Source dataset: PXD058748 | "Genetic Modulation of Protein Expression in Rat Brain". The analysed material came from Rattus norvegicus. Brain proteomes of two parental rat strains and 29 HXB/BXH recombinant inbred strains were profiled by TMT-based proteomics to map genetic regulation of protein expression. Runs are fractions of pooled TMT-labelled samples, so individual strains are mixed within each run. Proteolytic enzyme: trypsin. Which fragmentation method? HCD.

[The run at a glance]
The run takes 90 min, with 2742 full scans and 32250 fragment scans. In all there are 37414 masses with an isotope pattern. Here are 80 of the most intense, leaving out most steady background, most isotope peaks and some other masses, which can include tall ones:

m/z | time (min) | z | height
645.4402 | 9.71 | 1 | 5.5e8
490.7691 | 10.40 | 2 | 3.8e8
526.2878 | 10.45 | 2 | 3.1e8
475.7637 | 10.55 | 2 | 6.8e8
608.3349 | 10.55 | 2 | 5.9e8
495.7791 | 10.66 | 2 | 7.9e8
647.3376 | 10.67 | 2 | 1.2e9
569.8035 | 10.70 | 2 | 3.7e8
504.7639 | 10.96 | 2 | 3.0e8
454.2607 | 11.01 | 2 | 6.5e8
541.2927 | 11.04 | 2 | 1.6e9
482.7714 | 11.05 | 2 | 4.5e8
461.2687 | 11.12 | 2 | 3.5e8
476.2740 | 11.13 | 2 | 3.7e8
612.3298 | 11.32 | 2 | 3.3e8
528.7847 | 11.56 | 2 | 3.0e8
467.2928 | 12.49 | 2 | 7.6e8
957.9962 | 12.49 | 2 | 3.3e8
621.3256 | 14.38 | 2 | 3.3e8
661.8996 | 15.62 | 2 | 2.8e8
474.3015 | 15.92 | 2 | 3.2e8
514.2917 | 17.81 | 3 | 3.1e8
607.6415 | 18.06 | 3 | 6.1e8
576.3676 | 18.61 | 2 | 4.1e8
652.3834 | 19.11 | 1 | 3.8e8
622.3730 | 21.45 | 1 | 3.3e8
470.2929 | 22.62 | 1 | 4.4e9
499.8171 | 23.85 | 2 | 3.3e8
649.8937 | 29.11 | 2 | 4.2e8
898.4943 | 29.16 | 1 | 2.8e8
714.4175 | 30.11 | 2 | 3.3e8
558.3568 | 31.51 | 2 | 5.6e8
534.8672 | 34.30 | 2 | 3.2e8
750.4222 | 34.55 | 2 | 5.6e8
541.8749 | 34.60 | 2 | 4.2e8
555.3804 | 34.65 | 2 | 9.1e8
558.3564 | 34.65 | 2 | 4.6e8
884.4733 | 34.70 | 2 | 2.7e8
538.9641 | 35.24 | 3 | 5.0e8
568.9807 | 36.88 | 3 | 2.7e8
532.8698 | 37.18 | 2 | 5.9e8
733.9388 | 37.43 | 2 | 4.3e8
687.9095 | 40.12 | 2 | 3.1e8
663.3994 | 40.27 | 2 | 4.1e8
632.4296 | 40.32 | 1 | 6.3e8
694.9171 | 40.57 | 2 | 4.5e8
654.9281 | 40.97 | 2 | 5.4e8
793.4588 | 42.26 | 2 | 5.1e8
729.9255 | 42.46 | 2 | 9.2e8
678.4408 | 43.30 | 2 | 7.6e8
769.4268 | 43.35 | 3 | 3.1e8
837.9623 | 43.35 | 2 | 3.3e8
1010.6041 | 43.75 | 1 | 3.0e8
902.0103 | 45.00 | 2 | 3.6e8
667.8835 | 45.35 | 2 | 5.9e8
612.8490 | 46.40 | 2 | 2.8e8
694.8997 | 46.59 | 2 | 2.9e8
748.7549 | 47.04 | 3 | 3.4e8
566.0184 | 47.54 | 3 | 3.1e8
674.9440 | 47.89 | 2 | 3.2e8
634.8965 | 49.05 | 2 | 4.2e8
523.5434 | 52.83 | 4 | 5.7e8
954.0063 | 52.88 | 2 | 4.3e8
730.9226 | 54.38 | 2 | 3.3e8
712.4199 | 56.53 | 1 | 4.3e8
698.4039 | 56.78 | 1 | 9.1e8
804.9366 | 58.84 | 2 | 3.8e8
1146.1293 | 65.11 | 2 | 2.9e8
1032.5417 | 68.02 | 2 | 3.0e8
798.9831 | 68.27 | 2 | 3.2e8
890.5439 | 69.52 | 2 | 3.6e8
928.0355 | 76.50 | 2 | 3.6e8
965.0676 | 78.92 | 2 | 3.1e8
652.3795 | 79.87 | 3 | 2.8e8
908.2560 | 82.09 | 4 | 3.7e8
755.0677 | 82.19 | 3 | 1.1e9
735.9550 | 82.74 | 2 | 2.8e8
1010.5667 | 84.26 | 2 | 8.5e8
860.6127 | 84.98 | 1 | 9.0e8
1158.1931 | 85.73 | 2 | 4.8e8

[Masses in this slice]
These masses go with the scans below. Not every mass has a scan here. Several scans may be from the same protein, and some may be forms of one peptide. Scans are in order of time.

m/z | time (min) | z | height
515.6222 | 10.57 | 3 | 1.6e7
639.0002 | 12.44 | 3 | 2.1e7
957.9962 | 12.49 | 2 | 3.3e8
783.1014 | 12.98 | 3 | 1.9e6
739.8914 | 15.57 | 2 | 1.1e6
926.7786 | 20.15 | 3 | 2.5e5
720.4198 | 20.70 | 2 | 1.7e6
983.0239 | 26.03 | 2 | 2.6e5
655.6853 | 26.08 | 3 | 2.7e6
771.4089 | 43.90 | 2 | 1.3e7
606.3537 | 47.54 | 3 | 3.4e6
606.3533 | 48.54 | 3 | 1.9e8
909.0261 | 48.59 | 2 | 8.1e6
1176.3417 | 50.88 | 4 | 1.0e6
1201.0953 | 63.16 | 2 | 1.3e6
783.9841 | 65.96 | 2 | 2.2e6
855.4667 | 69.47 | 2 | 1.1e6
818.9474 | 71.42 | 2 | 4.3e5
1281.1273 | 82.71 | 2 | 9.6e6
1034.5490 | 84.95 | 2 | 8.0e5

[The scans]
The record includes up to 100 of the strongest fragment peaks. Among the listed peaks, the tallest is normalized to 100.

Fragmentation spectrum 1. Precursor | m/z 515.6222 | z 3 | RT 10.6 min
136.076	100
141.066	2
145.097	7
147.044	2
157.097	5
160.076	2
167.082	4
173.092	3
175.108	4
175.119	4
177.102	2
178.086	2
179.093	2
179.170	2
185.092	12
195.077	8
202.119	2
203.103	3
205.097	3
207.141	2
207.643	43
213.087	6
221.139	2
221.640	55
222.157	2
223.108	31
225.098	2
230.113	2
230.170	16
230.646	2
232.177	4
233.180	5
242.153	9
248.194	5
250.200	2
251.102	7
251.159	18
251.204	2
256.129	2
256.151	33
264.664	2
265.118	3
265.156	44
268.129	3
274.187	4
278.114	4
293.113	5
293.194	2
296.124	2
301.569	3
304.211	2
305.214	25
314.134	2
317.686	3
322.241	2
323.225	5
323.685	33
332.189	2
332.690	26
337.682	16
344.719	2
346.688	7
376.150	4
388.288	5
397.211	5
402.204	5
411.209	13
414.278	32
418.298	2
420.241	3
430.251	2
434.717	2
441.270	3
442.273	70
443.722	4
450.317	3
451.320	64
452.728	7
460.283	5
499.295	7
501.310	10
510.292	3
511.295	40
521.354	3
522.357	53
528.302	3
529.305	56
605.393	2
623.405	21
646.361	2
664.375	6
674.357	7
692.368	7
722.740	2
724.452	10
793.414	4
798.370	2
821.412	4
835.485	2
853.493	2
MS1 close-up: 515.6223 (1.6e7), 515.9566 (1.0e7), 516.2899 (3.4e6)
Candidate: [+304.2071]-HSYETTAK[+304.2071] 99%
Protein: Sarcolemmal membrane-associated protein (Slmap, P0C219)
Fragment matches: 451.320: y1+ +K[+304.2071] | 522.357: y2+ +A | 623.405: y3+ +T | 724.452: y4+ +T | 853.493: y5+ +E | 442.273: b1+ +[+304.2071]-H | 221.640: b1++ | 529.305: b2+ +S | 265.156: b2++ | 692.368: b3+ +Y | 346.688: b3++ | 821.412: b4+ +E | 411.209: b4++ | 605.393: y3-H2O+ | 835.485: y5-H2O+ | 511.295: b2-H2O+ | 256.151: b2-H2O++ | 674.357: b3-H2O+ | 337.682: b3-H2O++ | 402.204: b4-H2O++ | 452.728: b5-H2O++ | 414.278: a1+ | 501.310: a2+ | 664.375: a3+ | 793.414: a4+ | 145.097: internal TA-CO | 173.092: internal TA | 175.108: internal TT-CO | 185.092: internal TT-H2O | 203.103: internal TT | 223.108: internal SY-CO | 251.102: internal SY | 265.118: internal YE-CO | 293.113: internal YE | 136.076: immonium Y | 305.214: intact tag

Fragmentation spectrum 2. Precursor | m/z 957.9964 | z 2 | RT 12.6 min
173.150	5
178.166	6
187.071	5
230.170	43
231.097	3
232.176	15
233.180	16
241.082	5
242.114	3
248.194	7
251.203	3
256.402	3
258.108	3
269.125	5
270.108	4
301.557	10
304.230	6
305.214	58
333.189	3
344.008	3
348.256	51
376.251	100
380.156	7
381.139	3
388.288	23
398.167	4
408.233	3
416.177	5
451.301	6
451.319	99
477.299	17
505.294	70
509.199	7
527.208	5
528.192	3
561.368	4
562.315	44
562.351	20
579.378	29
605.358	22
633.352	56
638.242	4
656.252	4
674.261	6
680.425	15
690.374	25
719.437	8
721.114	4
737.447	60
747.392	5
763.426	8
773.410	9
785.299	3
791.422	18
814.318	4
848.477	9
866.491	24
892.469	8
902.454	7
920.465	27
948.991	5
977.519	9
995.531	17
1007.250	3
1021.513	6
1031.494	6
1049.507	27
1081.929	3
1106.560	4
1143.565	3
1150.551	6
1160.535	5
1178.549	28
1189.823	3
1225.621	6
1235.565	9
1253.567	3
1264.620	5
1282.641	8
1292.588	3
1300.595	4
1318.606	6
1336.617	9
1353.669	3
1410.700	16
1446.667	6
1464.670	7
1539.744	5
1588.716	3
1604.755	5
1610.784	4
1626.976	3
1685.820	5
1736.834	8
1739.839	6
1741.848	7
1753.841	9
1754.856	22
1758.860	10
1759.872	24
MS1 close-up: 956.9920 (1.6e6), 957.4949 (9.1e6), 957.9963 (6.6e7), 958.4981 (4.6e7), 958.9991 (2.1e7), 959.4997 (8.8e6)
Candidate: [+304.2071]-AEGAGTEEEGTQK[+304.2071] 99%
Protein: Brain acid soluble protein 1 (Basp1, Q05175)
Fragment matches: 451.319: y1+ +K[+304.2071] | 579.378: y2+ +Q | 680.425: y3+ +T | 737.447: y4+ +G | 866.491: y5+ +E | 995.531: y6+ +E | 1225.621: y8+ +TE | 1282.641: y9+ +G | 1353.669: y10+ +A | 1410.700: y11+ +G | 1539.744: y12+ +E | 376.251: b1+ +[+304.2071]-A | 505.294: b2+ +E | 562.315: b3+ +G | 633.352: b4+ +A | 690.374: b5+ +G | 791.422: b6+ +T | 920.465: b7+ +E | 1049.507: b8+ +E | 1178.549: b9+ +E | 1235.565: b10+ +G | 1336.617: b11+ +T | 1464.670: b12+ +Q | 561.368: y2-H2O+ | 562.351: y2-NH3+ | 719.437: y4-H2O+ | 848.477: y5-H2O+ | 977.519: y6-H2O+ | 1106.560: y7-H2O+ | 773.410: b6-H2O+ | 902.454: b7-H2O+ | 1031.494: b8-H2O+ | 1160.535: b9-H2O+ | 1318.606: b11-H2O+ | 1446.667: b12-H2O+ | 348.256: a1+ | 477.299: a2+ | 605.358: a4+ | 763.426: a6+ | 892.469: a7+ | 1021.513: a8+ | 1150.551: a9+ | 948.991: precursor-H2O++ | 187.071: internal EG | 231.097: internal TE | 258.108: internal EGA | 416.177: internal EGTQ | 305.214: intact tag

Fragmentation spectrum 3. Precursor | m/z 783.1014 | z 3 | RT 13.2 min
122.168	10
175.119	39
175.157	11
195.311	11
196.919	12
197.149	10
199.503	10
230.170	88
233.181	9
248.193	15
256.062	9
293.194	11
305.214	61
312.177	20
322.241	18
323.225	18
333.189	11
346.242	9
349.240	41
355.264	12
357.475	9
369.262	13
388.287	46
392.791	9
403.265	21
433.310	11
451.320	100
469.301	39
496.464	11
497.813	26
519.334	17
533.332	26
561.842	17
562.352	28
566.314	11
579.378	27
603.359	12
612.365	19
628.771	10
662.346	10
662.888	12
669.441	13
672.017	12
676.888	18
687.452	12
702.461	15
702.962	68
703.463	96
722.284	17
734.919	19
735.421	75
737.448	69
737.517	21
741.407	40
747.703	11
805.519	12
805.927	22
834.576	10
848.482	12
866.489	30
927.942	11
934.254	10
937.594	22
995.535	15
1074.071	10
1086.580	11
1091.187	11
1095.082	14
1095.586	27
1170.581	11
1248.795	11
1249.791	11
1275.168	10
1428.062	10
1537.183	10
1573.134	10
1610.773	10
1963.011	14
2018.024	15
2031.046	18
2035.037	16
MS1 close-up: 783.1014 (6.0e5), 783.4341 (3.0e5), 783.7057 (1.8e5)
Relative to scan 2, the neutral mass is about 432.30 Da heavier. Shared peaks include scan 2's y1+, y2+, y4+, y5+ and y6+. Moved by the same mass: scan 2's b2+ to 937.594 (b3+ here).
Candidate: [+304.2071]-K[+304.2071]AEGAGTEEEGTQK[+304.2071] 99%
Protein: Brain acid soluble protein 1 (Basp1, Q05175)
Fragment matches: 451.320: y1+ +K[+304.2071] | 579.378: y2+ +Q | 737.448: y4+ +GT | 866.489: y5+ +E | 995.535: y6+ +E | 1610.773: y13+ | 737.517: b1+ +[+304.2071]-K[+304.2071] | 369.262: b1++ | 937.594: b3+ +AE | 469.301: b3++ | 497.813: b4++ +G | 533.332: b5++ +A | 561.842: b6++ +G | 612.365: b7++ +T | 676.888: b8++ +E | 741.407: b9++ +E | 805.927: b10++ +E | 433.310: y1-H2O+ | 562.352: y2-NH3+ | 848.482: y5-H2O+ | 603.359: b7-H2O++ | 305.214: intact tag

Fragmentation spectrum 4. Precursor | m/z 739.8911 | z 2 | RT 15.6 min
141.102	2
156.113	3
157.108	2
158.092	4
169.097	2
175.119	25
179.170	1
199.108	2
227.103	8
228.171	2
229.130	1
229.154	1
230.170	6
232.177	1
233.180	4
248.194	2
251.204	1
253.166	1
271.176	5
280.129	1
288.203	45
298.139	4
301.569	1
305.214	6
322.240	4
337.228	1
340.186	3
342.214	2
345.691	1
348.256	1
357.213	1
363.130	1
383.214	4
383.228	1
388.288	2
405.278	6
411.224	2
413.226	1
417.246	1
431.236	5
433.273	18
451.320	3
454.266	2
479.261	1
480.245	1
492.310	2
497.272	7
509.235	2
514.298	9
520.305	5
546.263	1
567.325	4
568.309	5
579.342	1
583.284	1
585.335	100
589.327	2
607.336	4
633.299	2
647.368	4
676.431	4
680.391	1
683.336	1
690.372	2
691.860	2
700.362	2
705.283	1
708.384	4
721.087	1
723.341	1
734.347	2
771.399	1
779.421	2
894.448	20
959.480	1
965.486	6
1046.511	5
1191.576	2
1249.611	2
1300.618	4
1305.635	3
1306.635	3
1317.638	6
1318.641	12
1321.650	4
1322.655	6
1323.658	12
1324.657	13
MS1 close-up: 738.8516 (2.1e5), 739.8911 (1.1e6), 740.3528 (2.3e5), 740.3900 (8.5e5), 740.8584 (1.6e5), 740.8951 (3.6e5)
Candidate: [+304.2071]-QSSTADAPELR 99%
Protein: Phosphorylase b kinase regulatory subunit (Phkb, Q5RKH5)
Fragment matches: 175.119: y1+ +R | 288.203: y2+ +L | 417.246: y3+ +E | 514.298: y4+ +P | 585.335: y5+ +A | 700.362: y6+ +D | 771.399: y7+ +A | 959.480: y9+ +ST | 480.245: y9++ | 1046.511: y10+ +S | 433.273: b1+ +[+304.2071]-Q | 520.305: b2+ +S | 607.336: b3+ +S | 708.384: b4+ +T | 779.421: b5+ +A | 894.448: b6+ +D | 965.486: b7+ +A | 1191.576: b9+ +PE | 157.108: y1-H2O+ | 158.092: y1-NH3+ | 271.176: y2-NH3+ | 497.272: y4-NH3+ | 567.325: y5-H2O+ | 568.309: y5-NH3+ | 683.336: y6-NH3+ | 589.327: b3-H2O+ | 690.372: b4-H2O+ | 405.278: a1+ | 492.310: a2+ | 579.342: a3+ | 680.391: a4+ | 141.102: internal AP-CO | 169.097: internal AP | 199.108: internal PE-CO | 227.103: internal PE | 280.129: internal APE-H2O | 298.139: internal APE | 340.186: internal PEL | 411.224: internal APEL | 305.214: intact tag

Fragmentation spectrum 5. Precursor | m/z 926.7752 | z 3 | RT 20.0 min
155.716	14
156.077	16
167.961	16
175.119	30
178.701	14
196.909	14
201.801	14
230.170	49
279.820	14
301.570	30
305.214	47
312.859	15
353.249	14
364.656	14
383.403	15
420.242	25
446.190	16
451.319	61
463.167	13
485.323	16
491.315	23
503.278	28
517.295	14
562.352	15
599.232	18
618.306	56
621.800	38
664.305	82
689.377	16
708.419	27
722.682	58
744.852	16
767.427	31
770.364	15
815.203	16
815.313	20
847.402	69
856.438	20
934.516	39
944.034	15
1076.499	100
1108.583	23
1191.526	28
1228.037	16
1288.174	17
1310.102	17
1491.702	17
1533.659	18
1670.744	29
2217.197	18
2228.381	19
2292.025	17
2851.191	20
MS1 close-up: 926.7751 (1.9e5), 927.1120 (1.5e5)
Candidate: [+304.2071]-SVYSDRDDESPDSSPEEQK[+304.2071] 90%
Protein: Ankyrin 2 (Ank2, A0A0G2KAS9)
Fragment matches: 451.319: y1+ +K[+304.2071] | 708.419: y3+ +EQ | 934.516: y5+ +PE | 1108.583: y7+ +SS | 491.315: b2+ +[+304.2071]-SV | 856.438: b5+ +YSD | 621.800: b8++ +RDD | 1670.744: b12+ | 562.352: y2-NH3+ | 305.214: intact tag

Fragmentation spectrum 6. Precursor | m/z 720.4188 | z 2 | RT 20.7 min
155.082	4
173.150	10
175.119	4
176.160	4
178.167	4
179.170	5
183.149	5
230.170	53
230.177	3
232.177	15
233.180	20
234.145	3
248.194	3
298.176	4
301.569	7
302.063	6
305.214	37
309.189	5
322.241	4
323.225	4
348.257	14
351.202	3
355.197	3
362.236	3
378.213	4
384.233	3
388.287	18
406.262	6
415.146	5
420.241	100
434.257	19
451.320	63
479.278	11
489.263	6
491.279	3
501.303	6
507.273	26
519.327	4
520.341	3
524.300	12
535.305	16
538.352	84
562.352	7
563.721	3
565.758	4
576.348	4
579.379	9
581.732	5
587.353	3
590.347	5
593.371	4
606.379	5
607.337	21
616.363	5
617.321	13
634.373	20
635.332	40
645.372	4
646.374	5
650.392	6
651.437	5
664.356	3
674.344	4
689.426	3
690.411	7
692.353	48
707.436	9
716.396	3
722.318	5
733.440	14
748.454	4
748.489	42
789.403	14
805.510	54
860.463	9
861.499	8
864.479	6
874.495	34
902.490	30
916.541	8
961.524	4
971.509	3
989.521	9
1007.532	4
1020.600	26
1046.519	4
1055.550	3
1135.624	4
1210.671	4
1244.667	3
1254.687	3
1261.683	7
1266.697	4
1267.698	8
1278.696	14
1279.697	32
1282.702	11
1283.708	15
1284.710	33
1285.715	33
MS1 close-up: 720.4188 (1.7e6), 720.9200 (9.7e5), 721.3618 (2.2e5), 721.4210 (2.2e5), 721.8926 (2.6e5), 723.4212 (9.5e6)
Candidate: [+304.2071]-DSQGPISK[+304.2071] 99%
Protein: A-kinase anchoring protein 9 (Akap9, A0A0G2K548)
Fragment matches: 451.320: y1+ +K[+304.2071] | 538.352: y2+ +S | 651.437: y3+ +I | 748.489: y4+ +P | 805.510: y5+ +G | 1020.600: y7+ +SQ | 420.241: b1+ +[+304.2071]-D | 507.273: b2+ +S | 635.332: b3+ +Q | 692.353: b4+ +G | 789.403: b5+ +P | 902.490: b6+ +I | 989.521: b7+ +S | 520.341: y2-H2O+ | 916.541: y6-NH3+ | 489.263: b2-H2O+ | 617.321: b3-H2O+ | 674.344: b4-H2O+ | 971.509: b7-H2O+ | 479.278: a2+ | 607.337: a3+ | 664.356: a4+ | 874.495: a6+ | 961.524: a7+ | 155.082: internal GP | 298.176: internal PIS | 355.197: internal GPIS | 305.214: intact tag

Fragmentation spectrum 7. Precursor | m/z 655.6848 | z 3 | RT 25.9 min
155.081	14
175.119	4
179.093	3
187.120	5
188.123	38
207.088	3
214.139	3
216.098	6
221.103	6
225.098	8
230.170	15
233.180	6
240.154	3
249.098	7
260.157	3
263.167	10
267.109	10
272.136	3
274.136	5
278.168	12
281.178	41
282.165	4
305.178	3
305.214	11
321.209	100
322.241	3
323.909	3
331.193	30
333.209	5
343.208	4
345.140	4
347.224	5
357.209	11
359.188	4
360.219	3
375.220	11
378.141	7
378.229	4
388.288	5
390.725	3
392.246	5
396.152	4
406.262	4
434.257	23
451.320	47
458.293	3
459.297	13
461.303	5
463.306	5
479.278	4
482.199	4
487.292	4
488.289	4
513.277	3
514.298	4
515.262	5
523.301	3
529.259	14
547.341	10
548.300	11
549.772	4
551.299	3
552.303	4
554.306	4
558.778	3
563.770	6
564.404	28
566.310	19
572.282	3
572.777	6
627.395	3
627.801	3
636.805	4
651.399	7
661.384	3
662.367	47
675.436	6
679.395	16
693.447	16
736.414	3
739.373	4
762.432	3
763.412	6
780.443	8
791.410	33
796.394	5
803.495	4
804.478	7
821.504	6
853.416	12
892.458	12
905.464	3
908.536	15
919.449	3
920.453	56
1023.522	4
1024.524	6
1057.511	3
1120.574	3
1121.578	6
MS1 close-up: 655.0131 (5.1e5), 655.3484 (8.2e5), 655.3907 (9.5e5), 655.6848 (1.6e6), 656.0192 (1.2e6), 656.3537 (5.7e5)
Candidate: [+304.2071]-ELDEEHSQELK[+304.2071] 99%
Protein: STE20-like serine/threonine-protein kinase (Slk, O08815)
Fragment matches: 451.320: y1+ +K[+304.2071] | 564.404: y2+ +L | 693.447: y3+ +E | 347.224: y3++ | 821.504: y4+ +Q | 908.536: y5+ +S | 523.301: y6++ +H | 434.257: b1+ +[+304.2071]-E | 547.341: b2+ +L | 662.367: b3+ +D | 791.410: b4+ +E | 920.453: b5+ +E | 1057.511: b6+ +H | 529.259: b6++ | 572.777: b7++ +S | 636.805: b8++ +Q | 675.436: y3-H2O+ | 803.495: y4-H2O+ | 804.478: y4-NH3+ | 514.298: y6-H2O++ | 563.770: b7-H2O++ | 627.801: b8-H2O++ | 406.262: a1+ | 763.412: a4+ | 892.458: a5+ | 345.140: internal SQE | 378.141: internal EEH-H2O | 396.152: internal EEH | 482.199: internal EHSQ | 305.214: intact tag

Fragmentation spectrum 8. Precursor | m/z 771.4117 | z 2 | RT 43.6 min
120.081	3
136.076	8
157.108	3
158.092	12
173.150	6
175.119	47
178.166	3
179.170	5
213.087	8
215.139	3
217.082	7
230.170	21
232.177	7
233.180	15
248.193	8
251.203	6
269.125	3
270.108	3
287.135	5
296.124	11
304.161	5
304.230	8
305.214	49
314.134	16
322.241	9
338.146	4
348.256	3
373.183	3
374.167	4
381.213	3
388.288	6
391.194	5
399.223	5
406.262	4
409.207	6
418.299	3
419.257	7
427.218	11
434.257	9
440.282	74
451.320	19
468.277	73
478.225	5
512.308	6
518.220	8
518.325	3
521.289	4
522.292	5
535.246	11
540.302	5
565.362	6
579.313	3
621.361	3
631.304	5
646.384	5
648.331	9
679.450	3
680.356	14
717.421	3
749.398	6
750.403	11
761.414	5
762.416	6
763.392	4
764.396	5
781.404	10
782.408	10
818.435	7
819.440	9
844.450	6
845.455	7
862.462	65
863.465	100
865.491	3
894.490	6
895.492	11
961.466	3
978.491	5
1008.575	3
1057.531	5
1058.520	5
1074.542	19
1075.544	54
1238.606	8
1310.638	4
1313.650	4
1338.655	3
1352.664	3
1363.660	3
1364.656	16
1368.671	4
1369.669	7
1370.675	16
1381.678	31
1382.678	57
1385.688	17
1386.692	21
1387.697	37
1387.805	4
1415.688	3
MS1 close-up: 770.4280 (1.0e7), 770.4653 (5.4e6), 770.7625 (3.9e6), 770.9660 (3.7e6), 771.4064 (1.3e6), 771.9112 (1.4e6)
Candidate: [+304.2071]-YPDTLLGSSER 99%
Protein: A-type voltage-gated potassium channel KCND2 (Kcnd2, Q63881)
Fragment matches: 175.119: y1+ +R | 304.161: y2+ +E | 391.194: y3+ +S | 478.225: y4+ +S | 535.246: y5+ +G | 648.331: y6+ +L | 761.414: y7+ +L | 381.213: y7++ | 862.462: y8+ +T | 1074.542: y10+ +PD | 468.277: b1+ +[+304.2071]-Y | 680.356: b3+ +PD | 781.404: b4+ +T | 894.490: b5+ +L | 157.108: y1-H2O+ | 158.092: y1-NH3+ | 287.135: y2-NH3+ | 373.183: y3-H2O+ | 374.167: y3-NH3+ | 518.220: y5-NH3+ | 631.304: y6-NH3+ | 844.450: y8-H2O+ | 763.392: b4-H2O+ | 440.282: a1+ | 296.124: internal PDT-H2O | 314.134: internal PDT | 427.218: internal PDTL | 540.302: internal PDTLL | 136.076: immonium Y | 305.214: intact tag

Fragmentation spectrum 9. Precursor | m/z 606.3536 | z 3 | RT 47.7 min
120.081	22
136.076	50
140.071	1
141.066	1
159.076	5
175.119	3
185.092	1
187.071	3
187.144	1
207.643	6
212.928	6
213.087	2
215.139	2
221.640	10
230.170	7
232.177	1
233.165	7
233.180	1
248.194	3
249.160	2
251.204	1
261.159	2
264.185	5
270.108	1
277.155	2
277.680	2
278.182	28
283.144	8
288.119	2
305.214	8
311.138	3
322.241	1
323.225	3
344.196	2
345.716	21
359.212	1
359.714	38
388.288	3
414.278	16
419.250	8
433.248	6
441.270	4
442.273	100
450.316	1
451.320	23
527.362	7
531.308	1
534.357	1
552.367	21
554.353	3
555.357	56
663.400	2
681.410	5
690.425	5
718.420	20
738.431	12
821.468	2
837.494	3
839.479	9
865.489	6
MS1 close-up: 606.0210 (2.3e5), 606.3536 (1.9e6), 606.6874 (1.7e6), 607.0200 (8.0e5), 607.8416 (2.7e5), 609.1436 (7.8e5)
Candidate: [+304.2071]-HIYFITGETK[+304.2071] 99%
Protein: Heat shock protein HSP 90-alpha (Hsp90aa1, P82995)
Fragment matches: 451.320: y1+ +K[+304.2071] | 552.367: y2+ +T | 681.410: y3+ +E | 738.431: y4+ +G | 839.479: y5+ +T | 442.273: b1+ +[+304.2071]-H | 221.640: b1++ | 555.357: b2+ +I | 278.182: b2++ | 718.420: b3+ +Y | 359.714: b3++ | 865.489: b4+ +F | 433.248: b4++ | 534.357: y2-H2O+ | 663.400: y3-H2O+ | 821.468: y5-H2O+ | 531.308: b6-H2O++ | 414.278: a1+ | 527.362: a2+ | 690.425: a3+ | 837.494: a4+ | 141.066: internal TG-H2O | 159.076: internal TG | 187.071: internal GE | 187.144: internal IT-CO | 215.139: internal IT | 233.165: internal FI-CO | 249.160: internal IY-CO | 261.159: internal FI | 270.108: internal TGE-H2O | 277.155: internal IY | 283.144: internal YF-CO | 288.119: internal TGE | 311.138: internal YF | 120.081: immonium F | 136.076: immonium Y | 305.214: intact tag

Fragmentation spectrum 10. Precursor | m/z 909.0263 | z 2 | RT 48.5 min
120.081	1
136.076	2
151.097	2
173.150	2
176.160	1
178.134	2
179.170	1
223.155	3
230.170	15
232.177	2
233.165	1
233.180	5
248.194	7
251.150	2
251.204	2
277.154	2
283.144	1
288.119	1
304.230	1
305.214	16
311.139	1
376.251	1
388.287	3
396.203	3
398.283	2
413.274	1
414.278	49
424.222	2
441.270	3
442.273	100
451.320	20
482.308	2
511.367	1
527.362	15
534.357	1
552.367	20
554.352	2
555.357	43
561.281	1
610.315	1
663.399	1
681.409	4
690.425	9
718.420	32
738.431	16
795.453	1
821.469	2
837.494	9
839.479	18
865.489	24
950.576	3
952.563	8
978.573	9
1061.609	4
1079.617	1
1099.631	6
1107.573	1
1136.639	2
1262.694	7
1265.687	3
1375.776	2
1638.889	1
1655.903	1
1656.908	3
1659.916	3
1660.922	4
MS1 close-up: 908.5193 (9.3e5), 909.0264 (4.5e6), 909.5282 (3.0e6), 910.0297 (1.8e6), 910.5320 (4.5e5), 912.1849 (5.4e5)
The same neutral mass as scan 9, at another charge. Recurring here: that scan's b2+, b3+, b4+, y1+, y2+, y3+, y4+ and y5+.
Candidate: [+304.2071]-HIYFITGETK[+304.2071] 99%
Protein: Heat shock protein HSP 90-alpha (Hsp90aa1, P82995)
Fragment matches: 451.320: y1+ +K[+304.2071] | 552.367: y2+ +T | 681.409: y3+ +E | 738.431: y4+ +G | 839.479: y5+ +T | 952.563: y6+ +I | 1099.631: y7+ +F | 1262.694: y8+ +Y | 1375.776: y9+ +I | 442.273: b1+ +[+304.2071]-H | 555.357: b2+ +I | 718.420: b3+ +Y | 865.489: b4+ +F | 978.573: b5+ +I | 1079.617: b6+ +T | 1136.639: b7+ +G | 1265.687: b8+ +E | 534.357: y2-H2O+ | 663.399: y3-H2O+ | 821.469: y5-H2O+ | 1061.609: b6-H2O+ | 414.278: a1+ | 527.362: a2+ | 690.425: a3+ | 837.494: a4+ | 950.576: a5+ | 277.154: internal IY | 283.144: internal YF-CO | 288.119: internal TGE | 311.139: internal YF | 424.222: internal IYF | 120.081: immonium F | 136.076: immonium Y | 305.214: intact tag

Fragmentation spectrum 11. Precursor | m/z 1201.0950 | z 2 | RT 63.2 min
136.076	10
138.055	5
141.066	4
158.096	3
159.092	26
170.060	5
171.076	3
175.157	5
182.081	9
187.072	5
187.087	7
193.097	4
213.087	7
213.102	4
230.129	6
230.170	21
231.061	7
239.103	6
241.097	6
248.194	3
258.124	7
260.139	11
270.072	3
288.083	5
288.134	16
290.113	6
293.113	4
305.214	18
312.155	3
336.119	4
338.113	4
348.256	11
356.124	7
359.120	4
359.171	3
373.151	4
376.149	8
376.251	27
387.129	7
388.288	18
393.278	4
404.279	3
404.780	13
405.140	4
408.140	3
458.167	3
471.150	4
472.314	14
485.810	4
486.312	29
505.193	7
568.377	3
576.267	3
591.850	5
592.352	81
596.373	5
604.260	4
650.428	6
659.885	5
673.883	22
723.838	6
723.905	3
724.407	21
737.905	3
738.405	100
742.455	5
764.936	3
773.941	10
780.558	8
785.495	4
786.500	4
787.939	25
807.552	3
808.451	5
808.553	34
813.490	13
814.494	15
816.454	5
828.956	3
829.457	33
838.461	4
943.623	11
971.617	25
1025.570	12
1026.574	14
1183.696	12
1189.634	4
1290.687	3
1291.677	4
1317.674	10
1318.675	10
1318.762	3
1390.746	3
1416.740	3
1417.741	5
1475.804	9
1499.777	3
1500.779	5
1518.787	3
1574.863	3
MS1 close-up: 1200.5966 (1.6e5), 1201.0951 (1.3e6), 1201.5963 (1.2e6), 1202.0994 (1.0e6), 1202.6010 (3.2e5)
Candidate: [+304.2071]-AK[+304.2071]YPDYEVTWADDGY 99%
Protein: 14 kDa phosphohistidine phosphatase (Phpt1, A6JT83)
Fragment matches: 182.081: y1+ +Y | 239.103: y2+ +G | 376.251: b1+ +[+304.2071]-A | 808.553: b2+ +K[+304.2071] | 971.617: b3+ +Y | 1183.696: b5+ +PD | 1475.804: b7+ +YE | 738.405: b7++ | 1574.863: b8+ +V | 787.939: b8++ | 838.461: b9++ +T | 336.119: y3-H2O+ | 829.457: b9-H2O++ | 348.256: a1+ | 780.558: a2+ | 943.623: a3+ | 288.083: internal DDG | 359.120: internal ADDG | 359.171: internal TWA | 373.151: internal WAD | 376.149: internal YPD | 408.140: internal DYE | 505.193: internal PDYE | 604.260: internal PDYEV | 808.451: internal K[+304.2071]YPD | 136.076: immonium Y | 159.092: immonium W | 305.214: intact tag

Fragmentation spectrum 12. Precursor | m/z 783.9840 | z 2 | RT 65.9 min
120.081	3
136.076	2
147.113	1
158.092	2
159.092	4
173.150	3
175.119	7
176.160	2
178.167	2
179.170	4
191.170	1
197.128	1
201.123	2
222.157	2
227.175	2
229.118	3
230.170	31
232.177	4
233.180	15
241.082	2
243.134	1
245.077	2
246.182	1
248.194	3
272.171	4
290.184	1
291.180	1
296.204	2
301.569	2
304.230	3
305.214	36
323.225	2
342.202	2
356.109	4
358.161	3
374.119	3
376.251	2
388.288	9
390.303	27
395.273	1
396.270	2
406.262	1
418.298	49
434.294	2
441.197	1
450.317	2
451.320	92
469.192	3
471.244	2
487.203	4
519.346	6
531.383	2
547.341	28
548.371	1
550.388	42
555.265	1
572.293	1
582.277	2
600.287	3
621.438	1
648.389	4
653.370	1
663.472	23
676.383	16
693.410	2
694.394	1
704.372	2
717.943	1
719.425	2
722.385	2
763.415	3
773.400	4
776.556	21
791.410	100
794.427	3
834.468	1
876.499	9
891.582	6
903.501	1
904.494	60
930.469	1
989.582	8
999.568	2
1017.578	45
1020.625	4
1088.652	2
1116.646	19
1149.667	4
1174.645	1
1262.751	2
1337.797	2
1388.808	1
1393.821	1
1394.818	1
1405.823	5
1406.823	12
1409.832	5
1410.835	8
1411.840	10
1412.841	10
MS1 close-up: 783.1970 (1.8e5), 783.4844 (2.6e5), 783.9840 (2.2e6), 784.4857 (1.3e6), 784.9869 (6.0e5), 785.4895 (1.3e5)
Candidate: [+304.2071]-LEEDLLVK[+304.2071] 99%
Protein: A-kinase anchoring protein 9 (Akap9, A0A0G2K548)
Fragment matches: 451.320: y1+ +K[+304.2071] | 550.388: y2+ +V | 663.472: y3+ +L | 776.556: y4+ +L | 891.582: y5+ +D | 1020.625: y6+ +E | 1149.667: y7+ +E | 418.298: b1+ +[+304.2071]-L | 547.341: b2+ +E | 676.383: b3+ +E | 791.410: b4+ +D | 904.494: b5+ +L | 1017.578: b6+ +L | 1116.646: b7+ +V | 434.294: y1-NH3+ | 773.400: b4-H2O+ | 999.568: b6-H2O+ | 390.303: a1+ | 519.346: a2+ | 648.389: a3+ | 763.415: a4+ | 876.499: a5+ | 989.582: a6+ | 1088.652: a7+ | 201.123: internal DL-CO | 227.175: internal LL | 229.118: internal DL | 245.077: internal ED | 342.202: internal DLL | 356.109: internal EED-H2O | 358.161: internal EDL | 374.119: internal EED | 471.244: internal EDLL | 487.203: internal EEDL | 305.214: intact tag

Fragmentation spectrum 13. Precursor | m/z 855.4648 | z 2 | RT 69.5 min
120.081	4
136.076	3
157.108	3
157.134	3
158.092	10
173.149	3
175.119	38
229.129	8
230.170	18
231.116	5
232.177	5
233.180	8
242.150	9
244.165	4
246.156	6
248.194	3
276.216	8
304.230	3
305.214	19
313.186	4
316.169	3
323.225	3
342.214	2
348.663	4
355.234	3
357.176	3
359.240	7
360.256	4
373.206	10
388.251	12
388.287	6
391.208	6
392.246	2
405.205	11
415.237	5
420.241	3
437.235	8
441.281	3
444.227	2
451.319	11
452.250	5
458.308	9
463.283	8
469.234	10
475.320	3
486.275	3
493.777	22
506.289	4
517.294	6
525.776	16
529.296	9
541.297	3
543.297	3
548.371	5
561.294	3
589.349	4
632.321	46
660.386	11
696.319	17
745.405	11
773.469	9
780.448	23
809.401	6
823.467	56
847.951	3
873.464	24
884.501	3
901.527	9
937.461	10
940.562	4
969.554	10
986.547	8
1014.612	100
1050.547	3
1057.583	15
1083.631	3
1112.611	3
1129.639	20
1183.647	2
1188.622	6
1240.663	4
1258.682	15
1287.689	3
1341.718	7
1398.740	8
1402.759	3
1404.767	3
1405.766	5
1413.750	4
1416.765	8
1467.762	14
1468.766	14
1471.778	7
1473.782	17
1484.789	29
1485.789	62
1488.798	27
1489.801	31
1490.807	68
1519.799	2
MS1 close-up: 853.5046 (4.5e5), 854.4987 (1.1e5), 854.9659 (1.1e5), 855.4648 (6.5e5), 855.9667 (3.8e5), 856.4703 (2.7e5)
Candidate: [+304.2071]-M[+15.9949]EDIQLAMVIAR 99%
Protein: Dmx-like 2 (Dmxl2, F1M3W5)
Fragment matches: 175.119: y1+ +R | 246.156: y2+ +A | 359.240: y3+ +I | 458.308: y4+ +V | 589.349: y5+ +M | 660.386: y6+ +A | 773.469: y7+ +L | 901.527: y8+ +Q | 1014.612: y9+ +I | 1129.639: y10+ +D | 1258.682: y11+ +E | 452.250: b1+ +[+304.2071]-M[+15.9949] | 696.319: b3+ +ED | 809.401: b4+ +I | 937.461: b5+ +Q | 1050.547: b6+ +L | 157.108: y1-H2O+ | 158.092: y1-NH3+ | 229.129: y2-NH3+ | 342.214: y3-NH3+ | 441.281: y4-NH3+ | 884.501: y8-NH3+ | 1112.611: y10-NH3+ | 1240.663: y11-H2O+ | 517.294: b2-CH4SO+ | 632.321: b3-CH4SO+ | 745.405: b4-CH4SO+ | 873.464: b5-CH4SO+ | 986.547: b6-CH4SO+ | 1057.583: b7-CH4SO+ | 1188.622: b8-CH4SO+ | 1287.689: b9-CH4SO+ | 823.467: precursor-CH4SO++ | 313.186: internal QLA | 316.169: internal LAM | 355.234: internal IQL | 357.176: internal DIQ | 415.237: internal LAMV | 444.227: internal QLAM | 305.214: intact tag

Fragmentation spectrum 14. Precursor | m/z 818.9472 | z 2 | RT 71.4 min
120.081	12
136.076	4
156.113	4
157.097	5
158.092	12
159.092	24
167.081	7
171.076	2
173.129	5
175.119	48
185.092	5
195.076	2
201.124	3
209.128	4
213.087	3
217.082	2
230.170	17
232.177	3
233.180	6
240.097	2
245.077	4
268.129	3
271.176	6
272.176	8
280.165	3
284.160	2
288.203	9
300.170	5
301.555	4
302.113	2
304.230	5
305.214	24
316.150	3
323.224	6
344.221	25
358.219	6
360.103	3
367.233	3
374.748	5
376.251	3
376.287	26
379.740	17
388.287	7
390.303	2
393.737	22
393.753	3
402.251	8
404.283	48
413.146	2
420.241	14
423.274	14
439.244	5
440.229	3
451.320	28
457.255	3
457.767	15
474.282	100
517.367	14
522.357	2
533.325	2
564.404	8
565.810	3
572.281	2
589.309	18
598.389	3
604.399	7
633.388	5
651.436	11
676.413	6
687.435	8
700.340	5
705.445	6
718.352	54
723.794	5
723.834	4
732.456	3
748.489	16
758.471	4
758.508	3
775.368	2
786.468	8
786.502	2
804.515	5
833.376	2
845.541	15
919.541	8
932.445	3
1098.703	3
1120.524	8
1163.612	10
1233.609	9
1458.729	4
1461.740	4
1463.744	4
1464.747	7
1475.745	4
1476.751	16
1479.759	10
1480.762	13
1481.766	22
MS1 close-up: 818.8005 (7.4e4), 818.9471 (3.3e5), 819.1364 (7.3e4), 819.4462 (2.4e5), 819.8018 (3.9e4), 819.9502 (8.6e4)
Candidate: [+304.2071]-VISTVDEDWLR 99%
Protein: Farnesyl diphosphate synthase (Rusc1, A0A8I5Y687)
Fragment matches: 175.119: y1+ +R | 288.203: y2+ +L | 474.282: y3+ +W | 589.309: y4+ +D | 718.352: y5+ +E | 833.376: y6+ +D | 932.445: y7+ +V | 1120.524: y9+ +ST | 1233.609: y10+ +I | 404.283: b1+ +[+304.2071]-V | 517.367: b2+ +I | 604.399: b3+ +S | 705.445: b4+ +T | 804.515: b5+ +V | 919.541: b6+ +D | 1163.612: b8+ +ED | 158.092: y1-NH3+ | 271.176: y2-NH3+ | 457.255: y3-NH3+ | 572.281: y4-NH3+ | 700.340: y5-H2O+ | 687.435: b4-H2O+ | 786.502: b5-H2O+ | 376.287: a1+ | 173.129: internal IS-CO | 201.124: internal IS | 217.082: internal DE-CO | 245.077: internal DE | 272.176: internal WL-CO | 300.170: internal WL | 302.113: internal DW | 316.150: internal TVD | 360.103: internal DED | 159.092: immonium W | 305.214: intact tag

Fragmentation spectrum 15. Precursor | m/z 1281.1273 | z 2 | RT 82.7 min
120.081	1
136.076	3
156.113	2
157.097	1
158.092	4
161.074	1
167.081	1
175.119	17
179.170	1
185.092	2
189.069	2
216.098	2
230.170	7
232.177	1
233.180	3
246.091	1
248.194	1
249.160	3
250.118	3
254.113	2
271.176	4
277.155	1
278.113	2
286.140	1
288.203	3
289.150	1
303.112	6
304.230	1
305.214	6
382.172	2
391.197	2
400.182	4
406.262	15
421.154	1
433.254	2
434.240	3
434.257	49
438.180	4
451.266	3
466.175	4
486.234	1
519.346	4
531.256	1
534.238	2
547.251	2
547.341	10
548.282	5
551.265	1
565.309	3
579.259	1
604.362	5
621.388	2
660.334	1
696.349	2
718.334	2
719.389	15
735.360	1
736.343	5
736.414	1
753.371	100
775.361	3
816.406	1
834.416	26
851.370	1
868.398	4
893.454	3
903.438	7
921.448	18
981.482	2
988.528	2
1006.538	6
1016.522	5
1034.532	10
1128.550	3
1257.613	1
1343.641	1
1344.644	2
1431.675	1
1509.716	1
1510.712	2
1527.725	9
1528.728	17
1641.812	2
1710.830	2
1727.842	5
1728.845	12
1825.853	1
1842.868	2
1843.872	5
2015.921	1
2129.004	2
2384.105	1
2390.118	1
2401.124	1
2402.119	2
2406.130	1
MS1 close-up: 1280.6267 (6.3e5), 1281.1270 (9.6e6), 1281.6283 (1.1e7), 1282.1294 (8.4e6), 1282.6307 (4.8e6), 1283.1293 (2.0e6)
Candidate: [+304.2071]-ELGDDSLPSSQFLDGMNYLR 99%
Protein: Ankyrin 2 (Ank2, A0A0G2KAS9)
Fragment matches: 175.119: y1+ +R | 288.203: y2+ +L | 451.266: y3+ +Y | 565.309: y4+ +N | 696.349: y5+ +M | 753.371: y6+ +G | 868.398: y7+ +D | 981.482: y8+ +L | 1128.550: y9+ +F | 1343.641: y11+ +SQ | 1527.725: y13+ +PS | 1727.842: y15+ +SL | 1842.868: y16+ +D | 434.257: b1+ +[+304.2071]-E | 547.341: b2+ +L | 604.362: b3+ +G | 719.389: b4+ +D | 834.416: b5+ +D | 921.448: b6+ +S | 1034.532: b7+ +L | 158.092: y1-NH3+ | 271.176: y2-NH3+ | 433.254: y3-H2O+ | 434.240: y3-NH3+ | 548.282: y4-NH3+ | 736.343: y6-NH3+ | 851.370: y7-NH3+ | 1509.716: y13-H2O+ | 1510.712: y13-NH3+ | 1710.830: y15-NH3+ | 1825.853: y16-NH3+ | 816.406: b5-H2O+ | 903.438: b6-H2O+ | 1016.522: b7-H2O+ | 406.262: a1+ | 519.346: a2+ | 893.454: a6+ | 1006.538: a7+ | 157.097: internal PS-CO | 161.074: internal GM-CO | 167.081: internal PS-H2O | 185.092: internal PS | 189.069: internal GM | 216.098: internal SQ | 246.091: internal MN | 249.160: internal YL-CO | 250.118: internal NY-CO | 277.155: internal YL | 278.113: internal NY | 286.140: internal LGD | 303.112: internal GMN | 391.197: internal NYL | 400.182: internal PSSQ | 466.175: internal GMNY | 547.251: internal PSSQF | 660.334: internal PSSQFL | 120.081: immonium F | 136.076: immonium Y | 305.214: intact tag

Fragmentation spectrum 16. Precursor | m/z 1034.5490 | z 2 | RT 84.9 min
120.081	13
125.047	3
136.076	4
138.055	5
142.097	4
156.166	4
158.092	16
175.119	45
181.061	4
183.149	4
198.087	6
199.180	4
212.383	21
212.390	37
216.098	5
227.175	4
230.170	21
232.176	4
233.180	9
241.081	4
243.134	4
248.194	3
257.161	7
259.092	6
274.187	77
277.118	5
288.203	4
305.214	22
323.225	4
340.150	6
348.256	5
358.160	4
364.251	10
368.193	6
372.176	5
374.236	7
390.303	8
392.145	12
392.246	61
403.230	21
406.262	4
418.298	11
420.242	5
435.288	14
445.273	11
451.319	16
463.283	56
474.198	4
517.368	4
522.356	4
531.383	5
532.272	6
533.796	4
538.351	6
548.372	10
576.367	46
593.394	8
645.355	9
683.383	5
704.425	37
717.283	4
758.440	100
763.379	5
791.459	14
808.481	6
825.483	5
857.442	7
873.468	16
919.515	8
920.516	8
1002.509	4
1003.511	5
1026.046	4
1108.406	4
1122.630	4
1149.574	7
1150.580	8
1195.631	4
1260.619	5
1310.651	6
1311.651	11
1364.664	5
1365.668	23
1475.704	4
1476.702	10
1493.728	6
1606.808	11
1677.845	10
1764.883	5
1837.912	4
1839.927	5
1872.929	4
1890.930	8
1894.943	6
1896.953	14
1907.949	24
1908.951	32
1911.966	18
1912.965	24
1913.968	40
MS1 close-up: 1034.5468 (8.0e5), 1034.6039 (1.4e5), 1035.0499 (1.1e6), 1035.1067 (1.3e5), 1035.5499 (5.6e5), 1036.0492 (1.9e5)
Candidate: [+304.2071]-SALQSQFEDLLEEVR 99%
Protein: A-kinase anchoring protein 9 (Akap9, A0A0G2K548)
Fragment matches: 175.119: y1+ +R | 274.187: y2+ +V | 403.230: y3+ +E | 532.272: y4+ +E | 645.355: y5+ +L | 758.440: y6+ +L | 873.468: y7+ +D | 1002.509: y8+ +E | 1149.574: y9+ +F | 1364.664: y11+ +SQ | 392.246: b1+ +[+304.2071]-S | 463.283: b2+ +A | 576.367: b3+ +L | 704.425: b4+ +Q | 791.459: b5+ +S | 919.515: b6+ +Q | 1195.631: b8+ +FE | 1310.651: b9+ +D | 158.092: y1-NH3+ | 257.161: y2-NH3+ | 1260.619: y10-NH3+ | 1475.704: y12-NH3+ | 445.273: b2-H2O+ | 364.251: a1+ | 435.288: a2+ | 548.372: a3+ | 198.087: internal QS-H2O | 199.180: internal LL-CO | 216.098: internal QS | 227.175: internal LL | 241.081: internal EE-H2O | 243.134: internal LE | 259.092: internal EE | 277.118: internal FE | 340.150: internal EDL-H2O | 358.160: internal EDL | 372.176: internal LEE | 392.145: internal FED | 120.081: immonium F | 305.214: intact tag | 920.516: b6+ iso1 | 1003.511: y8+ iso1 | 1150.580: y9+ iso1

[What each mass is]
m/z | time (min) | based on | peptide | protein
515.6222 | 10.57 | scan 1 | [+304.2071]-HSYETTAK[+304.2071] | Slmap
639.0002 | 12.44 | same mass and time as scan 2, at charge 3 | [+304.2071]-AEGAGTEEEGTQK[+304.2071] | Basp1
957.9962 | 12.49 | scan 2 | [+304.2071]-AEGAGTEEEGTQK[+304.2071] | Basp1
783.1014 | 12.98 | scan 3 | [+304.2071]-K[+304.2071]AEGAGTEEEGTQK[+304.2071] | Basp1
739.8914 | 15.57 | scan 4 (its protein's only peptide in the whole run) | [+304.2071]-QSSTADAPELR | Phkb (rests on one peptide)
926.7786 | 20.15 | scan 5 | [+304.2071]-SVYSDRDDESPDSSPEEQK[+304.2071] | Ank2
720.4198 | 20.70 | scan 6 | [+304.2071]-DSQGPISK[+304.2071] | Akap9
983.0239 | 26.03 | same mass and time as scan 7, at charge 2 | [+304.2071]-ELDEEHSQELK[+304.2071] | Slk
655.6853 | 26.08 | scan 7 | [+304.2071]-ELDEEHSQELK[+304.2071] | Slk
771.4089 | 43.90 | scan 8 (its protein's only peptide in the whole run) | [+304.2071]-YPDTLLGSSER | Kcnd2 (rests on one peptide)
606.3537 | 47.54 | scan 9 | [+304.2071]-HIYFITGETK[+304.2071] | Hsp90aa1
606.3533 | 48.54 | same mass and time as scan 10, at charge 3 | [+304.2071]-HIYFITGETK[+304.2071] | Hsp90aa1
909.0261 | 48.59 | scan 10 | [+304.2071]-HIYFITGETK[+304.2071] | Hsp90aa1
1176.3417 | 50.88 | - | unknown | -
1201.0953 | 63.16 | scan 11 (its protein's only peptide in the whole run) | [+304.2071]-AK[+304.2071]YPDYEVTWADDGY | Phpt1 (rests on one peptide)
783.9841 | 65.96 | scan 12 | [+304.2071]-LEEDLLVK[+304.2071] | Akap9
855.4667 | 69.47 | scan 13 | [+304.2071]-M[+15.9949]EDIQLAMVIAR | Dmxl2
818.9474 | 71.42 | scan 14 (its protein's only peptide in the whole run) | [+304.2071]-VISTVDEDWLR | Rusc1 (rests on one peptide)
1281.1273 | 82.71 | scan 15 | [+304.2071]-ELGDDSLPSSQFLDGMNYLR | Ank2
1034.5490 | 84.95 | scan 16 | [+304.2071]-SALQSQFEDLLEEVR | Akap9

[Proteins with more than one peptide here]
- Scans 2 and 3: 2 peptides of Brain acid soluble protein 1 (Basp1, Q05175). These scans cover residues 25-38 of its 220 residues.
- Scans 5 and 15: 2 peptides of Ankyrin 2 (Ank2, A0A0G2KAS9). These scans cover residues 884-903 and 3271-3289 of its 4013 residues.
- Scans 6, 12 and 16: 3 peptides of A-kinase anchoring protein 9 (Akap9, A0A0G2K548). These scans cover residues 504-518, 1005-1012 and 2666-2673 of its 3847 residues.